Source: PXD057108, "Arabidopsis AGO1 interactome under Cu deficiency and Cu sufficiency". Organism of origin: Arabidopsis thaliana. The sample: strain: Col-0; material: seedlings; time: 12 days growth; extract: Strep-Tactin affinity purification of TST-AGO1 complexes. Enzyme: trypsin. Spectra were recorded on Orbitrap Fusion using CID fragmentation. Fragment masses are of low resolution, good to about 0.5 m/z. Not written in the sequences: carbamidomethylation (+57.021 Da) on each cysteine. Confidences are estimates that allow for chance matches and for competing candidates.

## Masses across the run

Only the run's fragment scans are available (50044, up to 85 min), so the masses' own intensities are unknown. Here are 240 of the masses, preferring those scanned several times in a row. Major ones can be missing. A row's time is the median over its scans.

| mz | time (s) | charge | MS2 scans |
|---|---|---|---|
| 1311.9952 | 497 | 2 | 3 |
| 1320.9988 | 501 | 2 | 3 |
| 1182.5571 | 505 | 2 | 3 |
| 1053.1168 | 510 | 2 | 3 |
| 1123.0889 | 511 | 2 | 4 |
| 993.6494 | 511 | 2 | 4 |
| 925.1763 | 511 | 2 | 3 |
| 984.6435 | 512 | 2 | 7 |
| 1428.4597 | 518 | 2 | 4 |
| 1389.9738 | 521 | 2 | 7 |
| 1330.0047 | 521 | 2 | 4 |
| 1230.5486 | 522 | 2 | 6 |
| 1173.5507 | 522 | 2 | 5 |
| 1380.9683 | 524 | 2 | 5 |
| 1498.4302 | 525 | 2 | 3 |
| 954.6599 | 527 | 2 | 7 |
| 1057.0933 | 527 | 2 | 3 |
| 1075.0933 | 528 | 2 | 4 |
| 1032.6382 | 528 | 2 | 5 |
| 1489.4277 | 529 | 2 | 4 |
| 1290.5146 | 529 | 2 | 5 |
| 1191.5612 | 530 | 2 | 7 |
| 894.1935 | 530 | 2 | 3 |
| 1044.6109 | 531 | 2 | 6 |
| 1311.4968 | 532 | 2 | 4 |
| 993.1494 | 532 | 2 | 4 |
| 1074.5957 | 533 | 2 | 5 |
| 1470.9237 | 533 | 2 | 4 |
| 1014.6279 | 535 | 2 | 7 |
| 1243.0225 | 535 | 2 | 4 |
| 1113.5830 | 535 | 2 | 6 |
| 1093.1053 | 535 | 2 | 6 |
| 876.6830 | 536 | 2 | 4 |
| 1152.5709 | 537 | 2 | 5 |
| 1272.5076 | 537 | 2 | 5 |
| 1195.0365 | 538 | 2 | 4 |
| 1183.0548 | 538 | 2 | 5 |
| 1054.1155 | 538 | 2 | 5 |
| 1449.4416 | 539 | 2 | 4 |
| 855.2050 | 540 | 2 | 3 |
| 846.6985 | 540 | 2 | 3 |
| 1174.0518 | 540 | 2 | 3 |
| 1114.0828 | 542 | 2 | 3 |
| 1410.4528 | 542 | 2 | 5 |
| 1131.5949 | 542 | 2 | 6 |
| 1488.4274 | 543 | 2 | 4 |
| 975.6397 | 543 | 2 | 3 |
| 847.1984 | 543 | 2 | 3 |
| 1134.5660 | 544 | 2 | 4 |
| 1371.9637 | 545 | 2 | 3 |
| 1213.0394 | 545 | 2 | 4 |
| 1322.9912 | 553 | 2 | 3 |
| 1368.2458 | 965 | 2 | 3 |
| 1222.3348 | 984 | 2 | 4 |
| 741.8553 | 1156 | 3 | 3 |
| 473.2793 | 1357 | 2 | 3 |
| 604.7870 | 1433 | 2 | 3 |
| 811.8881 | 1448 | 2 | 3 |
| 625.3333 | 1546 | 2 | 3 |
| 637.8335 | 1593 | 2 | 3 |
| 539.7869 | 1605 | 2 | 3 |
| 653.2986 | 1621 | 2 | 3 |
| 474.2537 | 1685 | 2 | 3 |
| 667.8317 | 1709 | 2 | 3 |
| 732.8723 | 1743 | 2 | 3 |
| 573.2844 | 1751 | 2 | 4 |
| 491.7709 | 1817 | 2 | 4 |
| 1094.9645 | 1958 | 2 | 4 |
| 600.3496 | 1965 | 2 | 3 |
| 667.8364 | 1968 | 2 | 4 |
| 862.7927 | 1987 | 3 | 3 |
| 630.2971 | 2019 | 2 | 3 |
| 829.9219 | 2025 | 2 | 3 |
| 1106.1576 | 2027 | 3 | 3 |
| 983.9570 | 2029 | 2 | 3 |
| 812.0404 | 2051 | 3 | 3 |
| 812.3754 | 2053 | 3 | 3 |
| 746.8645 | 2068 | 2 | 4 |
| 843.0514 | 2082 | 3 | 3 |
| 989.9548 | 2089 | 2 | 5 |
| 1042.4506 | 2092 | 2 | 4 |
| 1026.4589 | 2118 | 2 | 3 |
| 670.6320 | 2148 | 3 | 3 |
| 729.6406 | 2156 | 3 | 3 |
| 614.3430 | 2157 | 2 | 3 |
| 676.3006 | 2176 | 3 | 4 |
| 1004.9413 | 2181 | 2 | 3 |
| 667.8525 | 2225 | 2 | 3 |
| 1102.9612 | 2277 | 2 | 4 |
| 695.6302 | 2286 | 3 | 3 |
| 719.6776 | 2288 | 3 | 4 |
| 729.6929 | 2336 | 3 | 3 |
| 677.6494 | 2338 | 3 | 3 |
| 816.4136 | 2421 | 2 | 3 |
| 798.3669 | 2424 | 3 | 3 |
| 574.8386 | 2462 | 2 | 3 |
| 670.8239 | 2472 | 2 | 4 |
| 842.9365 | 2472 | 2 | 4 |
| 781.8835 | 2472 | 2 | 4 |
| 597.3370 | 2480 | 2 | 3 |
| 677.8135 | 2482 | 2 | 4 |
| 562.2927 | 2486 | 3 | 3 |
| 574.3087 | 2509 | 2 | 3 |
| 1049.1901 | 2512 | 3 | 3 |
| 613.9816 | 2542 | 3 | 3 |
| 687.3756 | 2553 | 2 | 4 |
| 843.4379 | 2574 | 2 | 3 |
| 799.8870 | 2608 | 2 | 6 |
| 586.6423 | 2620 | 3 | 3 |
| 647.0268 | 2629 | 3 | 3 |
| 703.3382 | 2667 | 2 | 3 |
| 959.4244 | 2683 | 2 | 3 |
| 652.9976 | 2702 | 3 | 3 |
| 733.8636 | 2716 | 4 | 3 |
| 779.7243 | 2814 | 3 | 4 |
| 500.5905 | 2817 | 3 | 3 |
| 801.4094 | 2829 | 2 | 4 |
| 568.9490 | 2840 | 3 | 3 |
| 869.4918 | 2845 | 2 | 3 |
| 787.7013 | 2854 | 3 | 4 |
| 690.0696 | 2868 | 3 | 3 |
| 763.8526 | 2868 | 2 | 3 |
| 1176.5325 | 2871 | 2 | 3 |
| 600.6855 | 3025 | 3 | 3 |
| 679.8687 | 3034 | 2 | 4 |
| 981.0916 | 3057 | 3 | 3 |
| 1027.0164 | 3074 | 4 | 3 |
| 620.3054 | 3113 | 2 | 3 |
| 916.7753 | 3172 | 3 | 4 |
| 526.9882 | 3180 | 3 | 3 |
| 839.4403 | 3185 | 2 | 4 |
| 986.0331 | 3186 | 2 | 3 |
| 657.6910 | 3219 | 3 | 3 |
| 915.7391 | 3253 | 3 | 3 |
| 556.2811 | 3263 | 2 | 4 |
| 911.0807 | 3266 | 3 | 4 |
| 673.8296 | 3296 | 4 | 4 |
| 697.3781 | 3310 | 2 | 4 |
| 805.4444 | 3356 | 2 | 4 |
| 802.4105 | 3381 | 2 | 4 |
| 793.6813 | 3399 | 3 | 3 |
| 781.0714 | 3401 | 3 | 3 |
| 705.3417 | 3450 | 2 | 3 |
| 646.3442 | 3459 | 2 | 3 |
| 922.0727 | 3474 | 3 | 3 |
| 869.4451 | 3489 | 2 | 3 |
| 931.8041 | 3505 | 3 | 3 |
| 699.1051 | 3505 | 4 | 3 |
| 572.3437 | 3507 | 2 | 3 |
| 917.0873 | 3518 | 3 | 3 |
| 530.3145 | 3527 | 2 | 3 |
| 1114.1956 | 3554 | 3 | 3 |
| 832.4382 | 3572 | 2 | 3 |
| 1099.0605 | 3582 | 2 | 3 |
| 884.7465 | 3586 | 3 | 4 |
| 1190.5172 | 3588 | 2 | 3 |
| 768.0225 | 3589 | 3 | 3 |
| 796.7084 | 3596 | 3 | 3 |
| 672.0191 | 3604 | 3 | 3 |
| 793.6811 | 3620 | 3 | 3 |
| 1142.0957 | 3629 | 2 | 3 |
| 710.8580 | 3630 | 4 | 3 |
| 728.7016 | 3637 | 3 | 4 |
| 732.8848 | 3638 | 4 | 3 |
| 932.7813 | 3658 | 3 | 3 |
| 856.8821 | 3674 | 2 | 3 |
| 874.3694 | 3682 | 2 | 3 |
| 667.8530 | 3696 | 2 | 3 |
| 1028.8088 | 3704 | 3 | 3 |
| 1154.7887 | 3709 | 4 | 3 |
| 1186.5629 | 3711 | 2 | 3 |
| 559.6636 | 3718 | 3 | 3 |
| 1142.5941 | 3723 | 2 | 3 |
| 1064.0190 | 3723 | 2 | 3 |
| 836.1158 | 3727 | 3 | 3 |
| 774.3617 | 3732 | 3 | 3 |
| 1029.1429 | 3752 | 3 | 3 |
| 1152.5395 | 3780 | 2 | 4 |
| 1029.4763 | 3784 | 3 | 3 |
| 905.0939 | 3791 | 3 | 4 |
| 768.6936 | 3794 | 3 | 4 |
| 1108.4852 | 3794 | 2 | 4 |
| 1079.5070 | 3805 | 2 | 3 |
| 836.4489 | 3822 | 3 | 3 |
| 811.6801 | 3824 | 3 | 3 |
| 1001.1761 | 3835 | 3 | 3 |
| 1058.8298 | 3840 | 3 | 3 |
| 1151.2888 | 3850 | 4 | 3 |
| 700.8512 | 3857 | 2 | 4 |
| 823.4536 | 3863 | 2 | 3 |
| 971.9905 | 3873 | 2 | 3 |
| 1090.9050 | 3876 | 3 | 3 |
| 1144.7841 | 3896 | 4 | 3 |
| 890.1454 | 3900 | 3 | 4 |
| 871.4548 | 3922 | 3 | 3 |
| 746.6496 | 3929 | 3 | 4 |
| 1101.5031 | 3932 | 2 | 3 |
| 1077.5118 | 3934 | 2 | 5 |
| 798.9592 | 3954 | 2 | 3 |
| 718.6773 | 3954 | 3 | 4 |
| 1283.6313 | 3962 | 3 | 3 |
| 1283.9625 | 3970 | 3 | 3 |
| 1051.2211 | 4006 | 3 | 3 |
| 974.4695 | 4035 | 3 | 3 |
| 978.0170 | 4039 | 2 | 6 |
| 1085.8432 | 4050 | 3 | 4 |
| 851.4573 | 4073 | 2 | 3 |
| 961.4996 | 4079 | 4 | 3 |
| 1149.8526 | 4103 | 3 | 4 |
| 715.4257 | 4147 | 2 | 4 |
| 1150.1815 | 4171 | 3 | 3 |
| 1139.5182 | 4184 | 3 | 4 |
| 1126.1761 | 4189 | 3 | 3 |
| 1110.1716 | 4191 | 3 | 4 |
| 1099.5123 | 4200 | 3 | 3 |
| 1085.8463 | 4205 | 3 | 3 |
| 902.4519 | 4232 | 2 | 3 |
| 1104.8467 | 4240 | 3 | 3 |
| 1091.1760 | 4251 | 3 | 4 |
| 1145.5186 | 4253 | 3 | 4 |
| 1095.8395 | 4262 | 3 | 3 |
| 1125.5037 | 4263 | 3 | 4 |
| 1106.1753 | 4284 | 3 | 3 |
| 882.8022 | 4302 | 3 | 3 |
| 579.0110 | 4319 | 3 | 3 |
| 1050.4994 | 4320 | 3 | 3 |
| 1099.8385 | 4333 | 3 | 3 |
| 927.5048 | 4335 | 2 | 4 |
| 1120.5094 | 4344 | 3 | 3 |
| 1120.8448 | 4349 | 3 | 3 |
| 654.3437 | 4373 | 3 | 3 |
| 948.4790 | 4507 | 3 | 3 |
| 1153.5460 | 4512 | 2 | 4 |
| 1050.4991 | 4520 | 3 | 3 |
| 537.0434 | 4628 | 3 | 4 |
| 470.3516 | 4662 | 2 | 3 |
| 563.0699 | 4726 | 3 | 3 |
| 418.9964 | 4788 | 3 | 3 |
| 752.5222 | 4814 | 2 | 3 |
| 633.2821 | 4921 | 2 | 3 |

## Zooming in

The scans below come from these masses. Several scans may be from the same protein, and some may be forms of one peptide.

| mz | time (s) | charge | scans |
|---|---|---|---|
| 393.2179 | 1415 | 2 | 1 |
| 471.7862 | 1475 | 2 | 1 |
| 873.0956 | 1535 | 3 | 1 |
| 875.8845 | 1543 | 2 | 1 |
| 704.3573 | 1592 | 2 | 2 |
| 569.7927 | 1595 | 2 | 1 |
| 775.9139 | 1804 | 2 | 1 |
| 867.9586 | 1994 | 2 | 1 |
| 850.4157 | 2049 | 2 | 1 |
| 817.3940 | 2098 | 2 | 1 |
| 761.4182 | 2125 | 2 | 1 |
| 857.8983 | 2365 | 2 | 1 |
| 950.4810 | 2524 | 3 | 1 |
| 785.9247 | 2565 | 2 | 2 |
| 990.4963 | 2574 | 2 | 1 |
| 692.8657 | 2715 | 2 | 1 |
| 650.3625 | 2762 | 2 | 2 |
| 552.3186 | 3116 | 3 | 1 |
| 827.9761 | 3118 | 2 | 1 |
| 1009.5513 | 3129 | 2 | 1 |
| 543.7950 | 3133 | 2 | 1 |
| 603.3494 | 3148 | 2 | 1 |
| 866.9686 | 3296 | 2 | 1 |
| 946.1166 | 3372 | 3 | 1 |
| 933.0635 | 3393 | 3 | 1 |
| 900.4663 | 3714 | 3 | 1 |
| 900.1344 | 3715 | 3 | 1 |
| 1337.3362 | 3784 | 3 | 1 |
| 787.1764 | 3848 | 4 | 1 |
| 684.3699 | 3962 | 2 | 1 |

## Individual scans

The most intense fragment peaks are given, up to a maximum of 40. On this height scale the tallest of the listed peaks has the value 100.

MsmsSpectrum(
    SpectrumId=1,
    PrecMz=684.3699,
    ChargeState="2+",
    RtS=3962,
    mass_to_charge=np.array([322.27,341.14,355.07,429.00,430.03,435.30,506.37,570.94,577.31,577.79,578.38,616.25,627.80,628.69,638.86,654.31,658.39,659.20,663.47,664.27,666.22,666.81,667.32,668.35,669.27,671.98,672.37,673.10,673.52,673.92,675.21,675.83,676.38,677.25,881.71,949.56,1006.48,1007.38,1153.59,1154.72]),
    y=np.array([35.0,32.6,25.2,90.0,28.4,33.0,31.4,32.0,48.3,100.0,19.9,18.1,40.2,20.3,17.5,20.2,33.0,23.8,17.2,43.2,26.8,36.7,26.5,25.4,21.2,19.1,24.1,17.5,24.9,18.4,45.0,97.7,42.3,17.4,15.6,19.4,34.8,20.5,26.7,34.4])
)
Peptide matches:
- ITFGDTNLAIFR	0.99
Fragment ions:
322.27: y2
435.30: y3
506.37: y4
577.79: y10++
627.80: y11++
675.21: parent-H2O++
949.56: y8
1006.48: y9
1007.38: y9 iso1
1153.59: y10

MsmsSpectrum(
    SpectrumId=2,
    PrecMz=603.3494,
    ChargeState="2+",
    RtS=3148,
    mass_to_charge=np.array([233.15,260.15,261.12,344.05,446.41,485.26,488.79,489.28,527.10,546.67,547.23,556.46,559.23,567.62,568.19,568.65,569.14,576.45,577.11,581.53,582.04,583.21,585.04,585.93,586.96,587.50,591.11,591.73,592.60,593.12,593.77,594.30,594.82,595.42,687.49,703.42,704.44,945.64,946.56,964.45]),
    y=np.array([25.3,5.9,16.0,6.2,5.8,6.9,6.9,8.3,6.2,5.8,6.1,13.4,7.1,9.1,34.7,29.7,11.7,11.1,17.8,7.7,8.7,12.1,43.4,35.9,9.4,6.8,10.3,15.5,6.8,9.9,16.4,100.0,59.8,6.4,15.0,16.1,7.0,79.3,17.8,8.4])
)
Peptide matches:
- FLGSNGALSIVK	0.90
Fragment ions:
233.15: a2
261.12: b2
446.41: y4
576.45: b6
594.30: parent-H2O++
687.49: y7
945.64: y10
946.56: y10 iso1

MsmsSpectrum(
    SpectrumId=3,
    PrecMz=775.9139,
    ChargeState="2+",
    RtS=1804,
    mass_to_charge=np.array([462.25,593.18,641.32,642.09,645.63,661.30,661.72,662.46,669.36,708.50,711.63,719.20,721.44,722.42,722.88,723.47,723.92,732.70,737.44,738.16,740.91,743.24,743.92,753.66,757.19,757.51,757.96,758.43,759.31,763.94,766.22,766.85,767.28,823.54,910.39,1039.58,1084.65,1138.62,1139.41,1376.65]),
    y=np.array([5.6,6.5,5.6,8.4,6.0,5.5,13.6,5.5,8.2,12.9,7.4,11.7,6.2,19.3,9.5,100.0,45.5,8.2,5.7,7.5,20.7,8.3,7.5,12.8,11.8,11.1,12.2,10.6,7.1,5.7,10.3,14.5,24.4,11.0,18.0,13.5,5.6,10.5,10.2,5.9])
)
Peptide matches:
- VNAKVESDIKEYR	0.99
Fragment ions:
641.32: b6
669.36: y11++
708.50: y5
767.28: parent-H2O++
823.54: y6
910.39: y7
1039.58: y8
1084.65: b10
1138.62: y9
1376.65: b12

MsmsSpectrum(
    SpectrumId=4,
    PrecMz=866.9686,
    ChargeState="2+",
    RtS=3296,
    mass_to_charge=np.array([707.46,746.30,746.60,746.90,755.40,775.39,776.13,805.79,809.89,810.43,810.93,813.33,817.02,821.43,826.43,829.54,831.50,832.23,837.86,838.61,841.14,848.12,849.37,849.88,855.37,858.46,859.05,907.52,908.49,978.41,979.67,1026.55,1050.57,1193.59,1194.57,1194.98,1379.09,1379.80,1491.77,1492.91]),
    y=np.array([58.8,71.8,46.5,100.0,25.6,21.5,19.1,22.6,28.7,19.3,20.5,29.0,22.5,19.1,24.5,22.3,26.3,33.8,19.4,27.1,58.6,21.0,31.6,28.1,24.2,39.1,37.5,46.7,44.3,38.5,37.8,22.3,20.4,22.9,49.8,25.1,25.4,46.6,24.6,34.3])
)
Peptide matches:
- IQLGQGSAASITTNMLK	0.90
Fragment ions:
707.46: y6
746.30: y15++
755.40: b8
810.43: y16++
826.43: b9
858.46: parent-H2O++
907.52: y8
978.41: y9
1026.55: b11
1193.59: y12
1491.77: y15

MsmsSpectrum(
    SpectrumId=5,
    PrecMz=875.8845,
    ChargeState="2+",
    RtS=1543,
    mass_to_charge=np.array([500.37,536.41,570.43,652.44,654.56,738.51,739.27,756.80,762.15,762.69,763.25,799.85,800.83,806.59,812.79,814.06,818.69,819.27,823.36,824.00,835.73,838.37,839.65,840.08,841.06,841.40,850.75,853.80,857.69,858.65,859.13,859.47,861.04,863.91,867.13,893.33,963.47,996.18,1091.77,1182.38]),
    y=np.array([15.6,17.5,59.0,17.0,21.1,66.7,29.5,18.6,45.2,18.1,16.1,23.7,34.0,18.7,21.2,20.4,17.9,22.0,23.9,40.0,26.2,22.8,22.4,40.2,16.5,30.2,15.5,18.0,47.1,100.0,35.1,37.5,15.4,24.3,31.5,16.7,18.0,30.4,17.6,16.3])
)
Peptide matches:
- FKGDGYSHCEPSGPGR	0.90
Fragment ions:
570.43: y6
652.44: y12++
738.51: y14++
859.13: y8
867.13: parent-H2O++
996.18: y9

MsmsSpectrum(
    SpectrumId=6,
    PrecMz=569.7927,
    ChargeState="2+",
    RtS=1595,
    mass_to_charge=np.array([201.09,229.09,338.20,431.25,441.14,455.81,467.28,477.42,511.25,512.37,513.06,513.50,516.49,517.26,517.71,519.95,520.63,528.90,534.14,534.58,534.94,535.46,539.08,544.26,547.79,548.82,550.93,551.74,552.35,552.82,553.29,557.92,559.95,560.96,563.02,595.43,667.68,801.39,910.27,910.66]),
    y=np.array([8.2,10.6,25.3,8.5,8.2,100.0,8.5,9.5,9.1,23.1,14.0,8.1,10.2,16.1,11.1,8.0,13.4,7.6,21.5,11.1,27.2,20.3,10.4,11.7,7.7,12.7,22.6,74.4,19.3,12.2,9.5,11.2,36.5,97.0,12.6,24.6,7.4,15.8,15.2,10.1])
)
Peptide matches:
- VESDIKEYR	0.99
Fragment ions:
201.09: a2
229.09: b2
338.20: y2
431.25: b4
455.81: y7++
467.28: y3
544.26: b5
560.96: parent-H2O++
595.43: y4
801.39: b7

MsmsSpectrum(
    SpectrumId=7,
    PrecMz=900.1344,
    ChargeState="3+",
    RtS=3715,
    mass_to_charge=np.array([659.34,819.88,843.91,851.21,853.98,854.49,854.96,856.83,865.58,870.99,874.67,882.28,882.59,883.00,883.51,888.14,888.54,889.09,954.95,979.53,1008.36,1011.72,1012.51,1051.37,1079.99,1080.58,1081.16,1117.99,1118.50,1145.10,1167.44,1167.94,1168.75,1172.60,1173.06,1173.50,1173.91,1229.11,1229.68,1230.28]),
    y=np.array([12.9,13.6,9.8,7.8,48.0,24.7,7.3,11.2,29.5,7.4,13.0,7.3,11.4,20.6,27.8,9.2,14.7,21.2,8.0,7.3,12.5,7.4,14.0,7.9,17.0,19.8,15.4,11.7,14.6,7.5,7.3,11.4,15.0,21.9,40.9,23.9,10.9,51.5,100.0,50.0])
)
Peptide matches:
- IQLGQGSAASITTNMLKNEGVGAFYK	0.60
Fragment ions:
819.88: y24+++
979.53: b19++
1008.36: y19++ or b20++
1051.37: y20++
1079.99: y21++
1173.06: y23++
1229.11: y24++

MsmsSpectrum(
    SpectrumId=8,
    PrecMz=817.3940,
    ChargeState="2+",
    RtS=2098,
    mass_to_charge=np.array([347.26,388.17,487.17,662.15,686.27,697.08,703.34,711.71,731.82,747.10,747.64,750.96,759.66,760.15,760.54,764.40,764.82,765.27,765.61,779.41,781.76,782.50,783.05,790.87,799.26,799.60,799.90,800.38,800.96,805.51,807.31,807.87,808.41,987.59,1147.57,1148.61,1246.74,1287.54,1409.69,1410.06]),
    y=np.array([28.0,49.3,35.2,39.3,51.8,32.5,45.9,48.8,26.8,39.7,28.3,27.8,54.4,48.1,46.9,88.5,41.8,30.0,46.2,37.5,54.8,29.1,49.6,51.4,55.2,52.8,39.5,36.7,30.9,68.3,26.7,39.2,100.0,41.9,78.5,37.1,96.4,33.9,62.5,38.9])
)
Peptide matches:
- SHYVCGQNVLETAR	0.90
Fragment ions:
347.26: y3
388.17: b3
487.17: b4
686.27: b6-H2O
808.41: parent-H2O++
987.59: y9
1147.57: y10
1148.61: y10 iso1
1246.74: y11
1287.54: b11
1409.69: y12

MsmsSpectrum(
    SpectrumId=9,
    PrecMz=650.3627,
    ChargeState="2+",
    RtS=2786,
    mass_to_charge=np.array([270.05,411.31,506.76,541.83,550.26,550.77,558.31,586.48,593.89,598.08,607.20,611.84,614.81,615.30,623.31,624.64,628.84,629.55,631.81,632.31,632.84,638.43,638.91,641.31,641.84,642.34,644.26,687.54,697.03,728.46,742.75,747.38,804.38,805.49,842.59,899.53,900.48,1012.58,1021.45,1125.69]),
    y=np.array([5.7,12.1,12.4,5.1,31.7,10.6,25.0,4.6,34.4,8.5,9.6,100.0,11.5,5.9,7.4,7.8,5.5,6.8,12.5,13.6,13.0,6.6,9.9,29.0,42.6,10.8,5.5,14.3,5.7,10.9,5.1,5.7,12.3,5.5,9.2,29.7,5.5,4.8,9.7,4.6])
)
Peptide matches:
- ISSLGNGLFHVR	0.99
Fragment ions:
270.05: b3-H2O
411.31: y3
506.76: y9++
550.26: y10++
558.31: y4
593.89: y11++
629.55: b7
641.31: parent-H2O++
728.46: y6
842.59: y7
899.53: y8
900.48: y8 iso1
1012.58: y9
1125.69: b11

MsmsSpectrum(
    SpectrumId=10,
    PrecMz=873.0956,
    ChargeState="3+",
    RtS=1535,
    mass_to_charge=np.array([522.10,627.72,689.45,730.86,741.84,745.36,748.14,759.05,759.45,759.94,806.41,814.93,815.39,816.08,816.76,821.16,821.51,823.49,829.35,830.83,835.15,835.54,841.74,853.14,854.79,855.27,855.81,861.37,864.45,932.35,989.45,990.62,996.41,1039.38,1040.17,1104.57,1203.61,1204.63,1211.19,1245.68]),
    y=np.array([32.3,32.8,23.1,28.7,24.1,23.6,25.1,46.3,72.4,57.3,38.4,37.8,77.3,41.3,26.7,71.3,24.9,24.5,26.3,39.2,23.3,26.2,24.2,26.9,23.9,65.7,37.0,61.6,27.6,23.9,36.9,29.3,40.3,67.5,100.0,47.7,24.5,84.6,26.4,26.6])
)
Peptide matches: no reliable match

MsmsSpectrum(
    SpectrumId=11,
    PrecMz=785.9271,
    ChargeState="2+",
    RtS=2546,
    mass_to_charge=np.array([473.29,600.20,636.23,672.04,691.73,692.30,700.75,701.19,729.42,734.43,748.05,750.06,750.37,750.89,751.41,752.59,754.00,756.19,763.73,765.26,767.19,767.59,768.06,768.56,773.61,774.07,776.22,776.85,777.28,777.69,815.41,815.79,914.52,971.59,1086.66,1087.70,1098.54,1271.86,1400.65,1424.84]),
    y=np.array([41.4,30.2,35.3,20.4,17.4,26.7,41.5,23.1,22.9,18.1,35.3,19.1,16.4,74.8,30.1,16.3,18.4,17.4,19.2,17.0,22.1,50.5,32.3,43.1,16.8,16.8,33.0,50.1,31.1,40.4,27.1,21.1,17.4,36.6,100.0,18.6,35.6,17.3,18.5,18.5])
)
Peptide matches:
- AVEGKDGVNIDNLVK	0.99
Fragment ions:
473.29: y4
600.20: b6
636.23: y12++
700.75: y13++
750.89: y14++
756.19: b8
776.85: parent-H2O++
815.41: y7
914.52: y8
971.59: y9
1086.66: y10
1087.70: y10 iso1
1098.54: b11
1271.86: y12
1400.65: y13
1424.84: b14

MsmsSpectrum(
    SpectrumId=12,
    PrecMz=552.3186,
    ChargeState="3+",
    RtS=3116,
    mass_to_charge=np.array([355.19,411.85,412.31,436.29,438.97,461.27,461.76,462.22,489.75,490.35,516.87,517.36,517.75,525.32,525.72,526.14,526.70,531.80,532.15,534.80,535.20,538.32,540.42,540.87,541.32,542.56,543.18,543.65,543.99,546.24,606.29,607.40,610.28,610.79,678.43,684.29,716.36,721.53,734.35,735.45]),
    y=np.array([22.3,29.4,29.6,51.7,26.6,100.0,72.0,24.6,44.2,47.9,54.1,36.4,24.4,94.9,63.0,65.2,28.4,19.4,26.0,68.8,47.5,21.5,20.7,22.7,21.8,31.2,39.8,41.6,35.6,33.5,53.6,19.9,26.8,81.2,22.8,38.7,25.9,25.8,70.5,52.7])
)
Peptide matches:
- NAKNPAIIVGAGLFNR	0.99
Fragment ions:
355.19: b7++
411.85: b8++
436.29: y3
461.27: b9++
489.75: b10++
525.72: b11++
606.29: y5
607.40: y5 iso1
610.79: b13++
684.29: b14++
716.36: y7-H2O
734.35: y7

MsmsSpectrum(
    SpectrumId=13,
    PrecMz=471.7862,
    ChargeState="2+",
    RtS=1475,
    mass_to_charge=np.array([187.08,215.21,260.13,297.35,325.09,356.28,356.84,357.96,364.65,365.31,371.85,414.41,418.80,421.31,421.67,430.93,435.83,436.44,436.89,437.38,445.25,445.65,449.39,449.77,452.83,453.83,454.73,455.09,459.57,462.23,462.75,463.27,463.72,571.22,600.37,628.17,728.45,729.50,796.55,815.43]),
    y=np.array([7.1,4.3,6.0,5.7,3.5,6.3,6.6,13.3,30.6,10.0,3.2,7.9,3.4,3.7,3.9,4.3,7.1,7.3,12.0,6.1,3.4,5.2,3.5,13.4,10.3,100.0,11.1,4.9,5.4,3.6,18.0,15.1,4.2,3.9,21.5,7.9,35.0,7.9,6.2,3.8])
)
Peptide matches:
- TLKEGGPLK	0.95
Fragment ions:
187.08: a2
215.21: b2
260.13: y2
364.65: y7++
414.41: y4
421.31: y8++
462.75: parent-H2O++
600.37: y6
728.45: y7
729.50: y7 iso1
796.55: b8

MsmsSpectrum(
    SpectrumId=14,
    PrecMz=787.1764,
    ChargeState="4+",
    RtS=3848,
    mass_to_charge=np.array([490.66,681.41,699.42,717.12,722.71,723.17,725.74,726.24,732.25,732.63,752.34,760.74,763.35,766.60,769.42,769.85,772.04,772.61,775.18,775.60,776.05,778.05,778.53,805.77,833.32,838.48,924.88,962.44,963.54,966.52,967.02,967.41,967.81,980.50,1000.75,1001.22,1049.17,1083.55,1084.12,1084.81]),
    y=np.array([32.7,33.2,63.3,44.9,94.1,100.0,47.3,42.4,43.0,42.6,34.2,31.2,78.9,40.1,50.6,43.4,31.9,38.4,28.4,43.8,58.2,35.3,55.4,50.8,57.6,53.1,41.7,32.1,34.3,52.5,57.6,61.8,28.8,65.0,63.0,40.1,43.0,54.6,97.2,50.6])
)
Peptide matches:
- DIQESIGIINTKPKPLAIYAFTNDENLK	0.90
Fragment ions:
732.25: y6
769.42: b14++
833.32: y7
967.02: b18++
980.50: y8
1083.55: b10 or b20++

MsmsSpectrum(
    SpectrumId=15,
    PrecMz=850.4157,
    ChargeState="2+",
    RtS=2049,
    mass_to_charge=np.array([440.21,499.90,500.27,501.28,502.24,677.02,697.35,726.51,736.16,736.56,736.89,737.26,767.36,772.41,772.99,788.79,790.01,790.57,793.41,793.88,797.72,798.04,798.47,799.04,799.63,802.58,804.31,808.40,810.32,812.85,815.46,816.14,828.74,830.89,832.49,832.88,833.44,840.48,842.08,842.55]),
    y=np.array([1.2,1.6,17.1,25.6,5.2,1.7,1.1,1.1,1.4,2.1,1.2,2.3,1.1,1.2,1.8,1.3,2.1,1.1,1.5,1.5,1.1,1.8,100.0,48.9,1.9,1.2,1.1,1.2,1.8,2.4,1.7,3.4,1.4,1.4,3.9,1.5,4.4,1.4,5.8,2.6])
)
Peptide matches: no confident match

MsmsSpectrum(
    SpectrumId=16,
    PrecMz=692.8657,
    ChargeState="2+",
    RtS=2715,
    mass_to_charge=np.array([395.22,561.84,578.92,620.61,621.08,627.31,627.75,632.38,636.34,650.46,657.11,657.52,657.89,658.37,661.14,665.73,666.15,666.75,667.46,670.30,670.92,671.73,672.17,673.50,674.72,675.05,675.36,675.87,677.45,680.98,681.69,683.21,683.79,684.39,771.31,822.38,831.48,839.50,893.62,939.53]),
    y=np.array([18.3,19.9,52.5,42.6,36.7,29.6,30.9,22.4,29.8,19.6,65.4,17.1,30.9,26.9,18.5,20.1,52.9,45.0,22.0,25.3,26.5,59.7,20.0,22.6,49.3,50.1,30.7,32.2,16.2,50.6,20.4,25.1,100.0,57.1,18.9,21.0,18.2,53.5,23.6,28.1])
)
Peptide matches:
- YVTQANSYVARI	0.99
Fragment ions:
561.84: y10++
677.45: b6
683.79: parent-H2O++
822.38: y7
893.62: y8

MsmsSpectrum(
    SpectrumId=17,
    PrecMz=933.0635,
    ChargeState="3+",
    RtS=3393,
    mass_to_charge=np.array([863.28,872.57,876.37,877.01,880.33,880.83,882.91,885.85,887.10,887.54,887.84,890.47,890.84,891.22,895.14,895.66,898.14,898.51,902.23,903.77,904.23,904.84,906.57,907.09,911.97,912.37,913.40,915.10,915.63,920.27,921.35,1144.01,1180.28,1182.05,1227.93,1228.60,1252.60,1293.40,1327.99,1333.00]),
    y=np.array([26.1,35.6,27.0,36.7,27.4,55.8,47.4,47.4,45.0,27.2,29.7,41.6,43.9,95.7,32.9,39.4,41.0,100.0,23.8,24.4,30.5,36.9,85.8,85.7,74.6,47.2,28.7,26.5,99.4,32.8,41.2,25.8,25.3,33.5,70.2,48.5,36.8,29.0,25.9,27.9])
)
Peptide matches: unknown

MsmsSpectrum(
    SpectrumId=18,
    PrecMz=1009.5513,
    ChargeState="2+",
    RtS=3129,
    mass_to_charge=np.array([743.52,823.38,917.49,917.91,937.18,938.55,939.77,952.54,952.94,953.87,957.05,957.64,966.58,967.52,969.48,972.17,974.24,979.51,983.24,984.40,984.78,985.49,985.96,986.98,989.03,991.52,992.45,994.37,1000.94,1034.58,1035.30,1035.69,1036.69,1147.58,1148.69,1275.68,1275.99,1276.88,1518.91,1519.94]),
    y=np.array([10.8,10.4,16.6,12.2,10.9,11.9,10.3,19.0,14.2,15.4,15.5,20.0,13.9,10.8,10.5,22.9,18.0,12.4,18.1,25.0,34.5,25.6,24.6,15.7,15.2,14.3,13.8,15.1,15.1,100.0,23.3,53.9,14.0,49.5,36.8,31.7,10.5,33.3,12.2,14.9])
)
Peptide matches:
- ALSEVSGVKLPYNSIEGVR	0.90
Fragment ions:
743.52: b8
917.49: y17++
966.58: b10-H2O
974.24: y18++
984.78: b10
1034.58: y9
1147.58: y10
1148.69: y10 iso1
1275.68: y11
1518.91: y14

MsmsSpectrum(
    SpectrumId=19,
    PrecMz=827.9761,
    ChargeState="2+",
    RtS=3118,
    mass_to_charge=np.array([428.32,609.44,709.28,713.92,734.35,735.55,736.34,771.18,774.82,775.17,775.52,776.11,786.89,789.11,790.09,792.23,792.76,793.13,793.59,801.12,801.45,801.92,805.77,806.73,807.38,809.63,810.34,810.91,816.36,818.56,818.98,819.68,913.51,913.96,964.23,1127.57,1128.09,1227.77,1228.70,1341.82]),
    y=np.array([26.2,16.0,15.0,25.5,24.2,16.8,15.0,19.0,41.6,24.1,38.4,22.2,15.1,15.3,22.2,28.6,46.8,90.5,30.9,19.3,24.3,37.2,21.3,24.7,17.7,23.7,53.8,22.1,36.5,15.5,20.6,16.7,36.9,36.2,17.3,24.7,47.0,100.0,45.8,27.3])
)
Peptide matches:
- NAKNPAIIVGAGLFNR	0.90
Fragment ions:
428.32: b4
709.28: b7
734.35: y7
771.18: y15++
818.98: parent-H2O++
1227.77: y12
1228.70: y12 iso1
1341.82: y13

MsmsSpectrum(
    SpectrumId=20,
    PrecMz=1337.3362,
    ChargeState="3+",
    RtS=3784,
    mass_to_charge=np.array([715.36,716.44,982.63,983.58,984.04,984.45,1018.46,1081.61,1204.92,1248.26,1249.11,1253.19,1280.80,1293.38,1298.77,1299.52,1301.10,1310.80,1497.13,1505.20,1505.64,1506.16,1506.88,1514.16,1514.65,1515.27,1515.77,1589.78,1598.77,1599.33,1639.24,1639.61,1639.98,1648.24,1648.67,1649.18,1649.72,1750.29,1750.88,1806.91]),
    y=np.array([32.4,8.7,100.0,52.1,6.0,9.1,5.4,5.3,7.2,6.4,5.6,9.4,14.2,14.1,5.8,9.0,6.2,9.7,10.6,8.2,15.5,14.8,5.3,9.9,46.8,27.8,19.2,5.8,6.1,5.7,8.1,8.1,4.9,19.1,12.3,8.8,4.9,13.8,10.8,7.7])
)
Peptide matches:
- ANVILPASAFTEKEGTYEN(+0.98)TEGFTQQTVPAVPTVGDAR	0.35
- ANVILPASAFTEKEGTYENTEGFTQ(+0.98)QTVPAVPTVGDAR	0.10
- ANVILPASAFTEKEGTYENTEGFTQQTVPAVPTVGDAR picked at isotope +1	0.05
Either deamidation, or the instrument picked a heavier isotope.
Fragment ions for the first candidate:
715.36: y7
716.44: y7 iso1
982.63: y10
983.58: y10 iso1
1081.61: y11
1204.92: y34+++
1310.80: y13
1505.64: b28-H2O++ or y28-NH3++
1514.16: y28++
1514.65: b28++
1589.78: b30-H2O++
1598.77: b30++
1639.61: b31-H2O++
1648.24: b31++
1750.29: y33++
1806.91: y34++

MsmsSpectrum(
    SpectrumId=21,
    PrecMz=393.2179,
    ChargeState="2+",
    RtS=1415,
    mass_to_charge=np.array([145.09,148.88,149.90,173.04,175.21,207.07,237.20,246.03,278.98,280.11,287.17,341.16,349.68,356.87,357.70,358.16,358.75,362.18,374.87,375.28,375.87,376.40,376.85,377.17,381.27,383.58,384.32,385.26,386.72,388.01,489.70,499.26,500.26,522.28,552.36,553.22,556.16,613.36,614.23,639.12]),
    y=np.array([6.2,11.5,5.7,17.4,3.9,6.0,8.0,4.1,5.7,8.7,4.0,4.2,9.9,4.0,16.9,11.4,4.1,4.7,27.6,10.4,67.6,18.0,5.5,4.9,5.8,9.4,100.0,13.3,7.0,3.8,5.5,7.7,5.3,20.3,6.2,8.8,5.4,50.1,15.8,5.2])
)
Peptide matches:
- ATGGPNLR	0.99
Fragment ions:
145.09: a2
173.04: b2
175.21: y1
287.17: b4
357.70: y7++
499.26: y4
613.36: y6
614.23: y6 iso1

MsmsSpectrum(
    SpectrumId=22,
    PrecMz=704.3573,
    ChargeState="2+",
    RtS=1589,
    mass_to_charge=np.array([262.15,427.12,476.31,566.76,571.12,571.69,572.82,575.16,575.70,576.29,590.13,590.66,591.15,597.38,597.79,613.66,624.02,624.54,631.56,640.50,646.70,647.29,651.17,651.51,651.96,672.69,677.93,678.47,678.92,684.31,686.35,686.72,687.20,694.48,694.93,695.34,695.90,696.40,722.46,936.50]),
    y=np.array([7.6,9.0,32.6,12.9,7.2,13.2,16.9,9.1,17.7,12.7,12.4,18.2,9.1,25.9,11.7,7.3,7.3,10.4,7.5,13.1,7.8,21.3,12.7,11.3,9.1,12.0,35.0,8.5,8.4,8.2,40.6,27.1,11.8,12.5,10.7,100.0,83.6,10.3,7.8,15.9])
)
Peptide matches:
- CPTIVDHHTISK	0.99
Fragment ions:
571.69: b5
576.29: y10++
624.54: y11++
631.56: b11++
686.35: b6
695.34: parent-H2O++
722.46: y6
936.50: y8

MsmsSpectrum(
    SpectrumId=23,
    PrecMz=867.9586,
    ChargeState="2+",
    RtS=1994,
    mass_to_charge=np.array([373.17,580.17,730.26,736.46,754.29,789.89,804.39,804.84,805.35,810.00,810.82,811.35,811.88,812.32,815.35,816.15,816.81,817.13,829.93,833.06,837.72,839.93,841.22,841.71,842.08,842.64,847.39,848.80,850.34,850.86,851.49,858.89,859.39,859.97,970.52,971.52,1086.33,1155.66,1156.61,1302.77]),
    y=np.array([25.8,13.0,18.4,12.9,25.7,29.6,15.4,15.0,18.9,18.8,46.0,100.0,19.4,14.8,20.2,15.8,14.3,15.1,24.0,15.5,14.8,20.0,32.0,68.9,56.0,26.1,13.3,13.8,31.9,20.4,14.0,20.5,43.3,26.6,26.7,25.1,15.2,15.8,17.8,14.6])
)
Peptide matches:
- YIGVFGKPENEKPEK	0.90
Fragment ions:
373.17: y3
580.17: b5
859.39: parent-H2O++
970.52: y8
1155.66: y10
1302.77: y11

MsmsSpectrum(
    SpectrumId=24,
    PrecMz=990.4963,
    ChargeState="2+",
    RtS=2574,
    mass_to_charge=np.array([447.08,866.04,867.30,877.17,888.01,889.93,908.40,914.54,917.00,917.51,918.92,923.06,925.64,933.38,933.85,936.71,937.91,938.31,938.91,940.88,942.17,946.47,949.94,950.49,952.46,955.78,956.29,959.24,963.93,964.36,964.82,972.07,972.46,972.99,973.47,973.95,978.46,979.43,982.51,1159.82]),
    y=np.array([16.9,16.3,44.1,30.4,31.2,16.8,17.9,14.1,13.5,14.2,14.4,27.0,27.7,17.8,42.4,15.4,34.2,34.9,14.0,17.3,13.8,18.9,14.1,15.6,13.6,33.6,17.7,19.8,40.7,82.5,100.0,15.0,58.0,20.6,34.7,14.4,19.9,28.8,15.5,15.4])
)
Peptide matches:
- VFKLQDSEESIEKPTTE	0.90
Fragment ions:
447.08: y4
867.30: y15++
940.88: y16++

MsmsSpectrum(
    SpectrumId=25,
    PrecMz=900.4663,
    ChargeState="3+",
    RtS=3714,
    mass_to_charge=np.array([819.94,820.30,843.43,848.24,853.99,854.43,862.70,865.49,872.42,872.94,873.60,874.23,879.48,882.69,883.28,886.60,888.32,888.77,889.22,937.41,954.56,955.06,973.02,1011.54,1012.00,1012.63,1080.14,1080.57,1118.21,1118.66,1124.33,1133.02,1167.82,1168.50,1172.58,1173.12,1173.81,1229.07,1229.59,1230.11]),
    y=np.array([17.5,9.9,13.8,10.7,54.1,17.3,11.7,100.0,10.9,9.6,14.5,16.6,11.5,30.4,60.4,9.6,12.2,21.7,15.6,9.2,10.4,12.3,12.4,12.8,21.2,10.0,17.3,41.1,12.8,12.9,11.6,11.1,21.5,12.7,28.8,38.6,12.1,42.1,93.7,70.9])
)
Peptide matches:
- IQLGQGSAASITTNMLKN(+0.98)EGVGAFYK	0.30
- IQLGQGSAASITTN(+0.98)MLKNEGVGAFYK	0.20
Too few site-determining ions to place the modification firmly.
Fragment ions for the first candidate:
937.41: y17++
973.02: y18++
1080.57: y21++
1173.12: y23++
1229.59: y24++

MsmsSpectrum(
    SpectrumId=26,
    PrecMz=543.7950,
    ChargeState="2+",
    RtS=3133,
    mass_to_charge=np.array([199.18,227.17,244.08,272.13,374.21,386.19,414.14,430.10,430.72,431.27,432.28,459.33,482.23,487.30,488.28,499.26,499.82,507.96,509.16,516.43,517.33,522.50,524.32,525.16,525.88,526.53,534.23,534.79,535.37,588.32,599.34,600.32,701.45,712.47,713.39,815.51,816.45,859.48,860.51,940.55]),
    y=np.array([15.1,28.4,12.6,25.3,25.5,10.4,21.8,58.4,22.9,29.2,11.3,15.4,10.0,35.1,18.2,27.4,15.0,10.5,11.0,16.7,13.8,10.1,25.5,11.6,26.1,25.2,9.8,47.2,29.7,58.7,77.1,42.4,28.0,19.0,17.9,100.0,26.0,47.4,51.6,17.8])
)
Relative to scan 11, this peptide measures about 484.26 Da lighter. The peaks in common include scan 11's y7. Moved by the same mass: scan 11's b8 to 272.13 (b3 here), b14 to 940.55 (b9 here).
Peptide matches:
- DGVNIDNLVK	0.90
Fragment ions:
244.08: a3
272.13: b3
386.19: b4
482.23: b5-NH3
499.26: b5
534.79: parent-H2O++
588.32: y5
701.45: y6
815.51: y7
816.45: y7 iso1
940.55: b9

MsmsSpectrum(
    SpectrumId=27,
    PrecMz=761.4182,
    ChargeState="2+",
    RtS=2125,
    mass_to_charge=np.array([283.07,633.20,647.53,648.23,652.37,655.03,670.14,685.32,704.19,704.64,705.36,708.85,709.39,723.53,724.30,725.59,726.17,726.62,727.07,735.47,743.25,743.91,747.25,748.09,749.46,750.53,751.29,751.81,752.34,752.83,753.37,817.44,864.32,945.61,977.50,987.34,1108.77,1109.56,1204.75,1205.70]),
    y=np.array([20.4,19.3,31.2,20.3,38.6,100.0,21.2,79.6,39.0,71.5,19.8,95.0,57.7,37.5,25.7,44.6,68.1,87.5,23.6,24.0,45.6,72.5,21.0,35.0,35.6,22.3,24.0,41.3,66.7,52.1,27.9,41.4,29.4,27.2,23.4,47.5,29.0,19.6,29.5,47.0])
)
Peptide matches:
- NVSIYKSQAAALEK	0.90
Fragment ions:
283.07: b3-H2O
655.03: y12++
704.64: y13++
752.34: parent-H2O++
817.44: y8
945.61: y9
1108.77: y10
1204.75: y11-NH3

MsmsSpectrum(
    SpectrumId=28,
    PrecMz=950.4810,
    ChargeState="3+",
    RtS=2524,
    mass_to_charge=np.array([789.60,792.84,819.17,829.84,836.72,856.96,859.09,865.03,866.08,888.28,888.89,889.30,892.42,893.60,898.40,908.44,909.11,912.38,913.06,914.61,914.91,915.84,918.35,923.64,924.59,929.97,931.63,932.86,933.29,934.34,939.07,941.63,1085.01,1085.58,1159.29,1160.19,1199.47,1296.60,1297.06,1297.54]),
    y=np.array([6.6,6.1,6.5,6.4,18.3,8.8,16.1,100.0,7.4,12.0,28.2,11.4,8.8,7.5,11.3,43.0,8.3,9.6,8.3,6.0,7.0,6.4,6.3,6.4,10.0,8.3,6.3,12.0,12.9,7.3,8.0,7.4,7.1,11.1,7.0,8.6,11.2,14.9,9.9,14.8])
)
Peptide matches:
- SVAPNLVHTDEREPAAFGPSLKPECK	0.60
Fragment ions:
865.03: y23+++
908.44: y16++
1085.01: y19++
1159.29: b22++
1296.60: y23++

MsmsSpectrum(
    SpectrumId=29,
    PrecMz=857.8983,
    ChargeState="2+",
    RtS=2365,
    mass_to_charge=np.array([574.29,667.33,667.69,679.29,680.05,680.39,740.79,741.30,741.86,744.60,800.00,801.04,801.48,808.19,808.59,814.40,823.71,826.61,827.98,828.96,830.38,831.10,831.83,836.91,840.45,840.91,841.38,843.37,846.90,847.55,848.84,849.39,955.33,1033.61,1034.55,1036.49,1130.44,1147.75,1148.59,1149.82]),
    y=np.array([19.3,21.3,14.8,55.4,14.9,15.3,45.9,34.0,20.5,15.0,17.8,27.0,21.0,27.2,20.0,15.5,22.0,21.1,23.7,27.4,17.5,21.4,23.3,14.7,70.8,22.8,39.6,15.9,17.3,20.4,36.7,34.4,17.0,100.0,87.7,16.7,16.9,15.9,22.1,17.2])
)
Peptide matches:
- SFFGENPKESGCLSR	0.99
Fragment ions:
574.29: y5-H2O or y10++
667.33: y12++
679.29: y6
740.79: y13++
814.40: y14++
848.84: parent-H2O++
1033.61: y9
1036.49: b9
1147.75: y10

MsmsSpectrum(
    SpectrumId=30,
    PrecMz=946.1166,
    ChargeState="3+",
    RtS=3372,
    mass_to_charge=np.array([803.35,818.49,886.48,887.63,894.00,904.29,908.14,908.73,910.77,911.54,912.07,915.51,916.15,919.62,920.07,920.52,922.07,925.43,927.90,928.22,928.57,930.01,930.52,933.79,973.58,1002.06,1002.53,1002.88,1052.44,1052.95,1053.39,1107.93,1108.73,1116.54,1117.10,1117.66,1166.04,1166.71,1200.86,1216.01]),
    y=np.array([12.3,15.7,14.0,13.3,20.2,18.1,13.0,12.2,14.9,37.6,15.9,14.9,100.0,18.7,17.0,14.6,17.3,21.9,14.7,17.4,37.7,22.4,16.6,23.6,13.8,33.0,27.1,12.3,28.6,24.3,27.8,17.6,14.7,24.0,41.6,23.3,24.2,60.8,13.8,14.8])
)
Peptide matches:
- SDGFVVQTGDPEGPAEGFIDPSTEKTR	0.90
Fragment ions:
818.49: y7
916.15: y17++
973.58: y18++
1002.06: y19++
1052.44: y20++
1116.54: y21++
1166.04: y22++

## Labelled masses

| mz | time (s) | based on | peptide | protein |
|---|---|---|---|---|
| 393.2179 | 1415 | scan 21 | ATGGPNLR | MKK5 |
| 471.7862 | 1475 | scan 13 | TLKEGGPLK | DTC |
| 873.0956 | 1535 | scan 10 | no label | - |
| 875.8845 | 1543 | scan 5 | FKGDGYSHCEPSGPGR | VSR4 (or a close relative) |
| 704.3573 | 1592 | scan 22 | CPTIVDHHTISK | ALDH3F1 |
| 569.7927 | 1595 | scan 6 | VESDIKEYR | At1g18720/F6A14_17 (Q9M9U3) |
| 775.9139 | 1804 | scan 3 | VNAKVESDIKEYR | At1g18720/F6A14_17 (Q9M9U3) |
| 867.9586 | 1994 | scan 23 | YIGVFGKPENEKPEK | SOUL-1 |
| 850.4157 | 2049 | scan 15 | no label | - |
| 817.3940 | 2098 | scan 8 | SHYVCGQNVLETAR | TK1B |
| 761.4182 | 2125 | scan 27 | NVSIYKSQAAALEK | MDH1 |
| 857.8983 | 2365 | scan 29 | SFFGENPKESGCLSR | ALDH3F1 |
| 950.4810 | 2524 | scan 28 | SVAPNLVHTDEREPAAFGPSLKPECK (uncertain) | EMB1467, if the peptide is right |
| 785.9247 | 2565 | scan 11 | AVEGKDGVNIDNLVK | hypothetical protein (A0A178UDG0) |
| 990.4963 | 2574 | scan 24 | VFKLQDSEESIEKPTTE | hypothetical protein (A0A7G2EBX1) |
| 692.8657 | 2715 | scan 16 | YVTQANSYVARI | AP4M |
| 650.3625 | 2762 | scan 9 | ISSLGNGLFHVR | hypothetical protein (A0A178UDG0) |
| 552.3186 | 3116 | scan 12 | NAKNPAIIVGAGLFNR | EMB1467 |
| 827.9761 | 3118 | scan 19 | NAKNPAIIVGAGLFNR | EMB1467 |
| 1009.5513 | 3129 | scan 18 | ALSEVSGVKLPYNSIEGVR | EMB1467 |
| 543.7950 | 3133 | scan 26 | DGVNIDNLVK | hypothetical protein (A0A178UDG0) |
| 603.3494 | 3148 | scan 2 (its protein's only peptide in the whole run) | FLGSNGALSIVK | hypothetical protein (A0A7G2EY84) (rests on one peptide) |
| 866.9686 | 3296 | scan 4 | IQLGQGSAASITTNMLK | DTC |
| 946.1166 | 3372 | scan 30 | SDGFVVQTGDPEGPAEGFIDPSTEKTR | CYP38 |
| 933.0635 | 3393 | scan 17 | no label | - |
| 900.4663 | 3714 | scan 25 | IQLGQGSAASITTNMLKN(+0.98)EGVGAFYK (only a guess) | DTC, if the peptide is right |
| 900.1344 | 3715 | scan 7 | IQLGQGSAASITTNMLKNEGVGAFYK (uncertain) | DTC, if the peptide is right |
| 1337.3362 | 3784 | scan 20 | ANVILPASAFTEKEGTYEN(+0.98)TEGFTQQTVPAVPTVGDAR (only a guess) | EMB1467, if the peptide is right |
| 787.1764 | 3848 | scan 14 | DIQESIGIINTKPKPLAIYAFTNDENLK | ALDH3F1 |
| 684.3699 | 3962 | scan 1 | ITFGDTNLAIFR | hypothetical protein (A0A7G2EBX1) |

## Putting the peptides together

- Scans 1 and 24: 2 peptides of hypothetical protein (AT9943_LOCUS7317, A0A7G2EBX1). These scans cover residues 812-840 of its 840 residues.
- Scans 3 and 6: 2 peptides of At1g18720/F6A14_17 (At1g18720, Q9M9U3). These scans cover residues 184-196 of its 206 residues.
- Scans 4 and 13: 2 peptides of Mitochondrial dicarboxylate/tricarboxylate transporter DTC (DTC, Q9C5M0). These scans cover residues 42-58 and 255-263 of its 298 residues. Scans 7 and 25 may belong here too.
- Scans 9, 11 and 26: 3 peptides of hypothetical protein (AXX17_At5g56720, A0A178UDG0). These scans cover residues 389-403 and 474-485 of its 646 residues.
- Scans 12, 18 and 19: 2 peptides of NADH dehydrogenase [ubiquinone] iron-sulfur protein 1, mitochondrial (EMB1467, Q9FGI6). These scans cover residues 508-523 and 659-677 of its 748 residues. Scans 20 and 28 may belong here too.
- Scans 14, 22 and 29: 3 peptides of Aldehyde dehydrogenase family 3 member F1 (ALDH3F1, Q70E96). These scans cover residues 219-230, 278-292 and 359-386 of its 484 residues.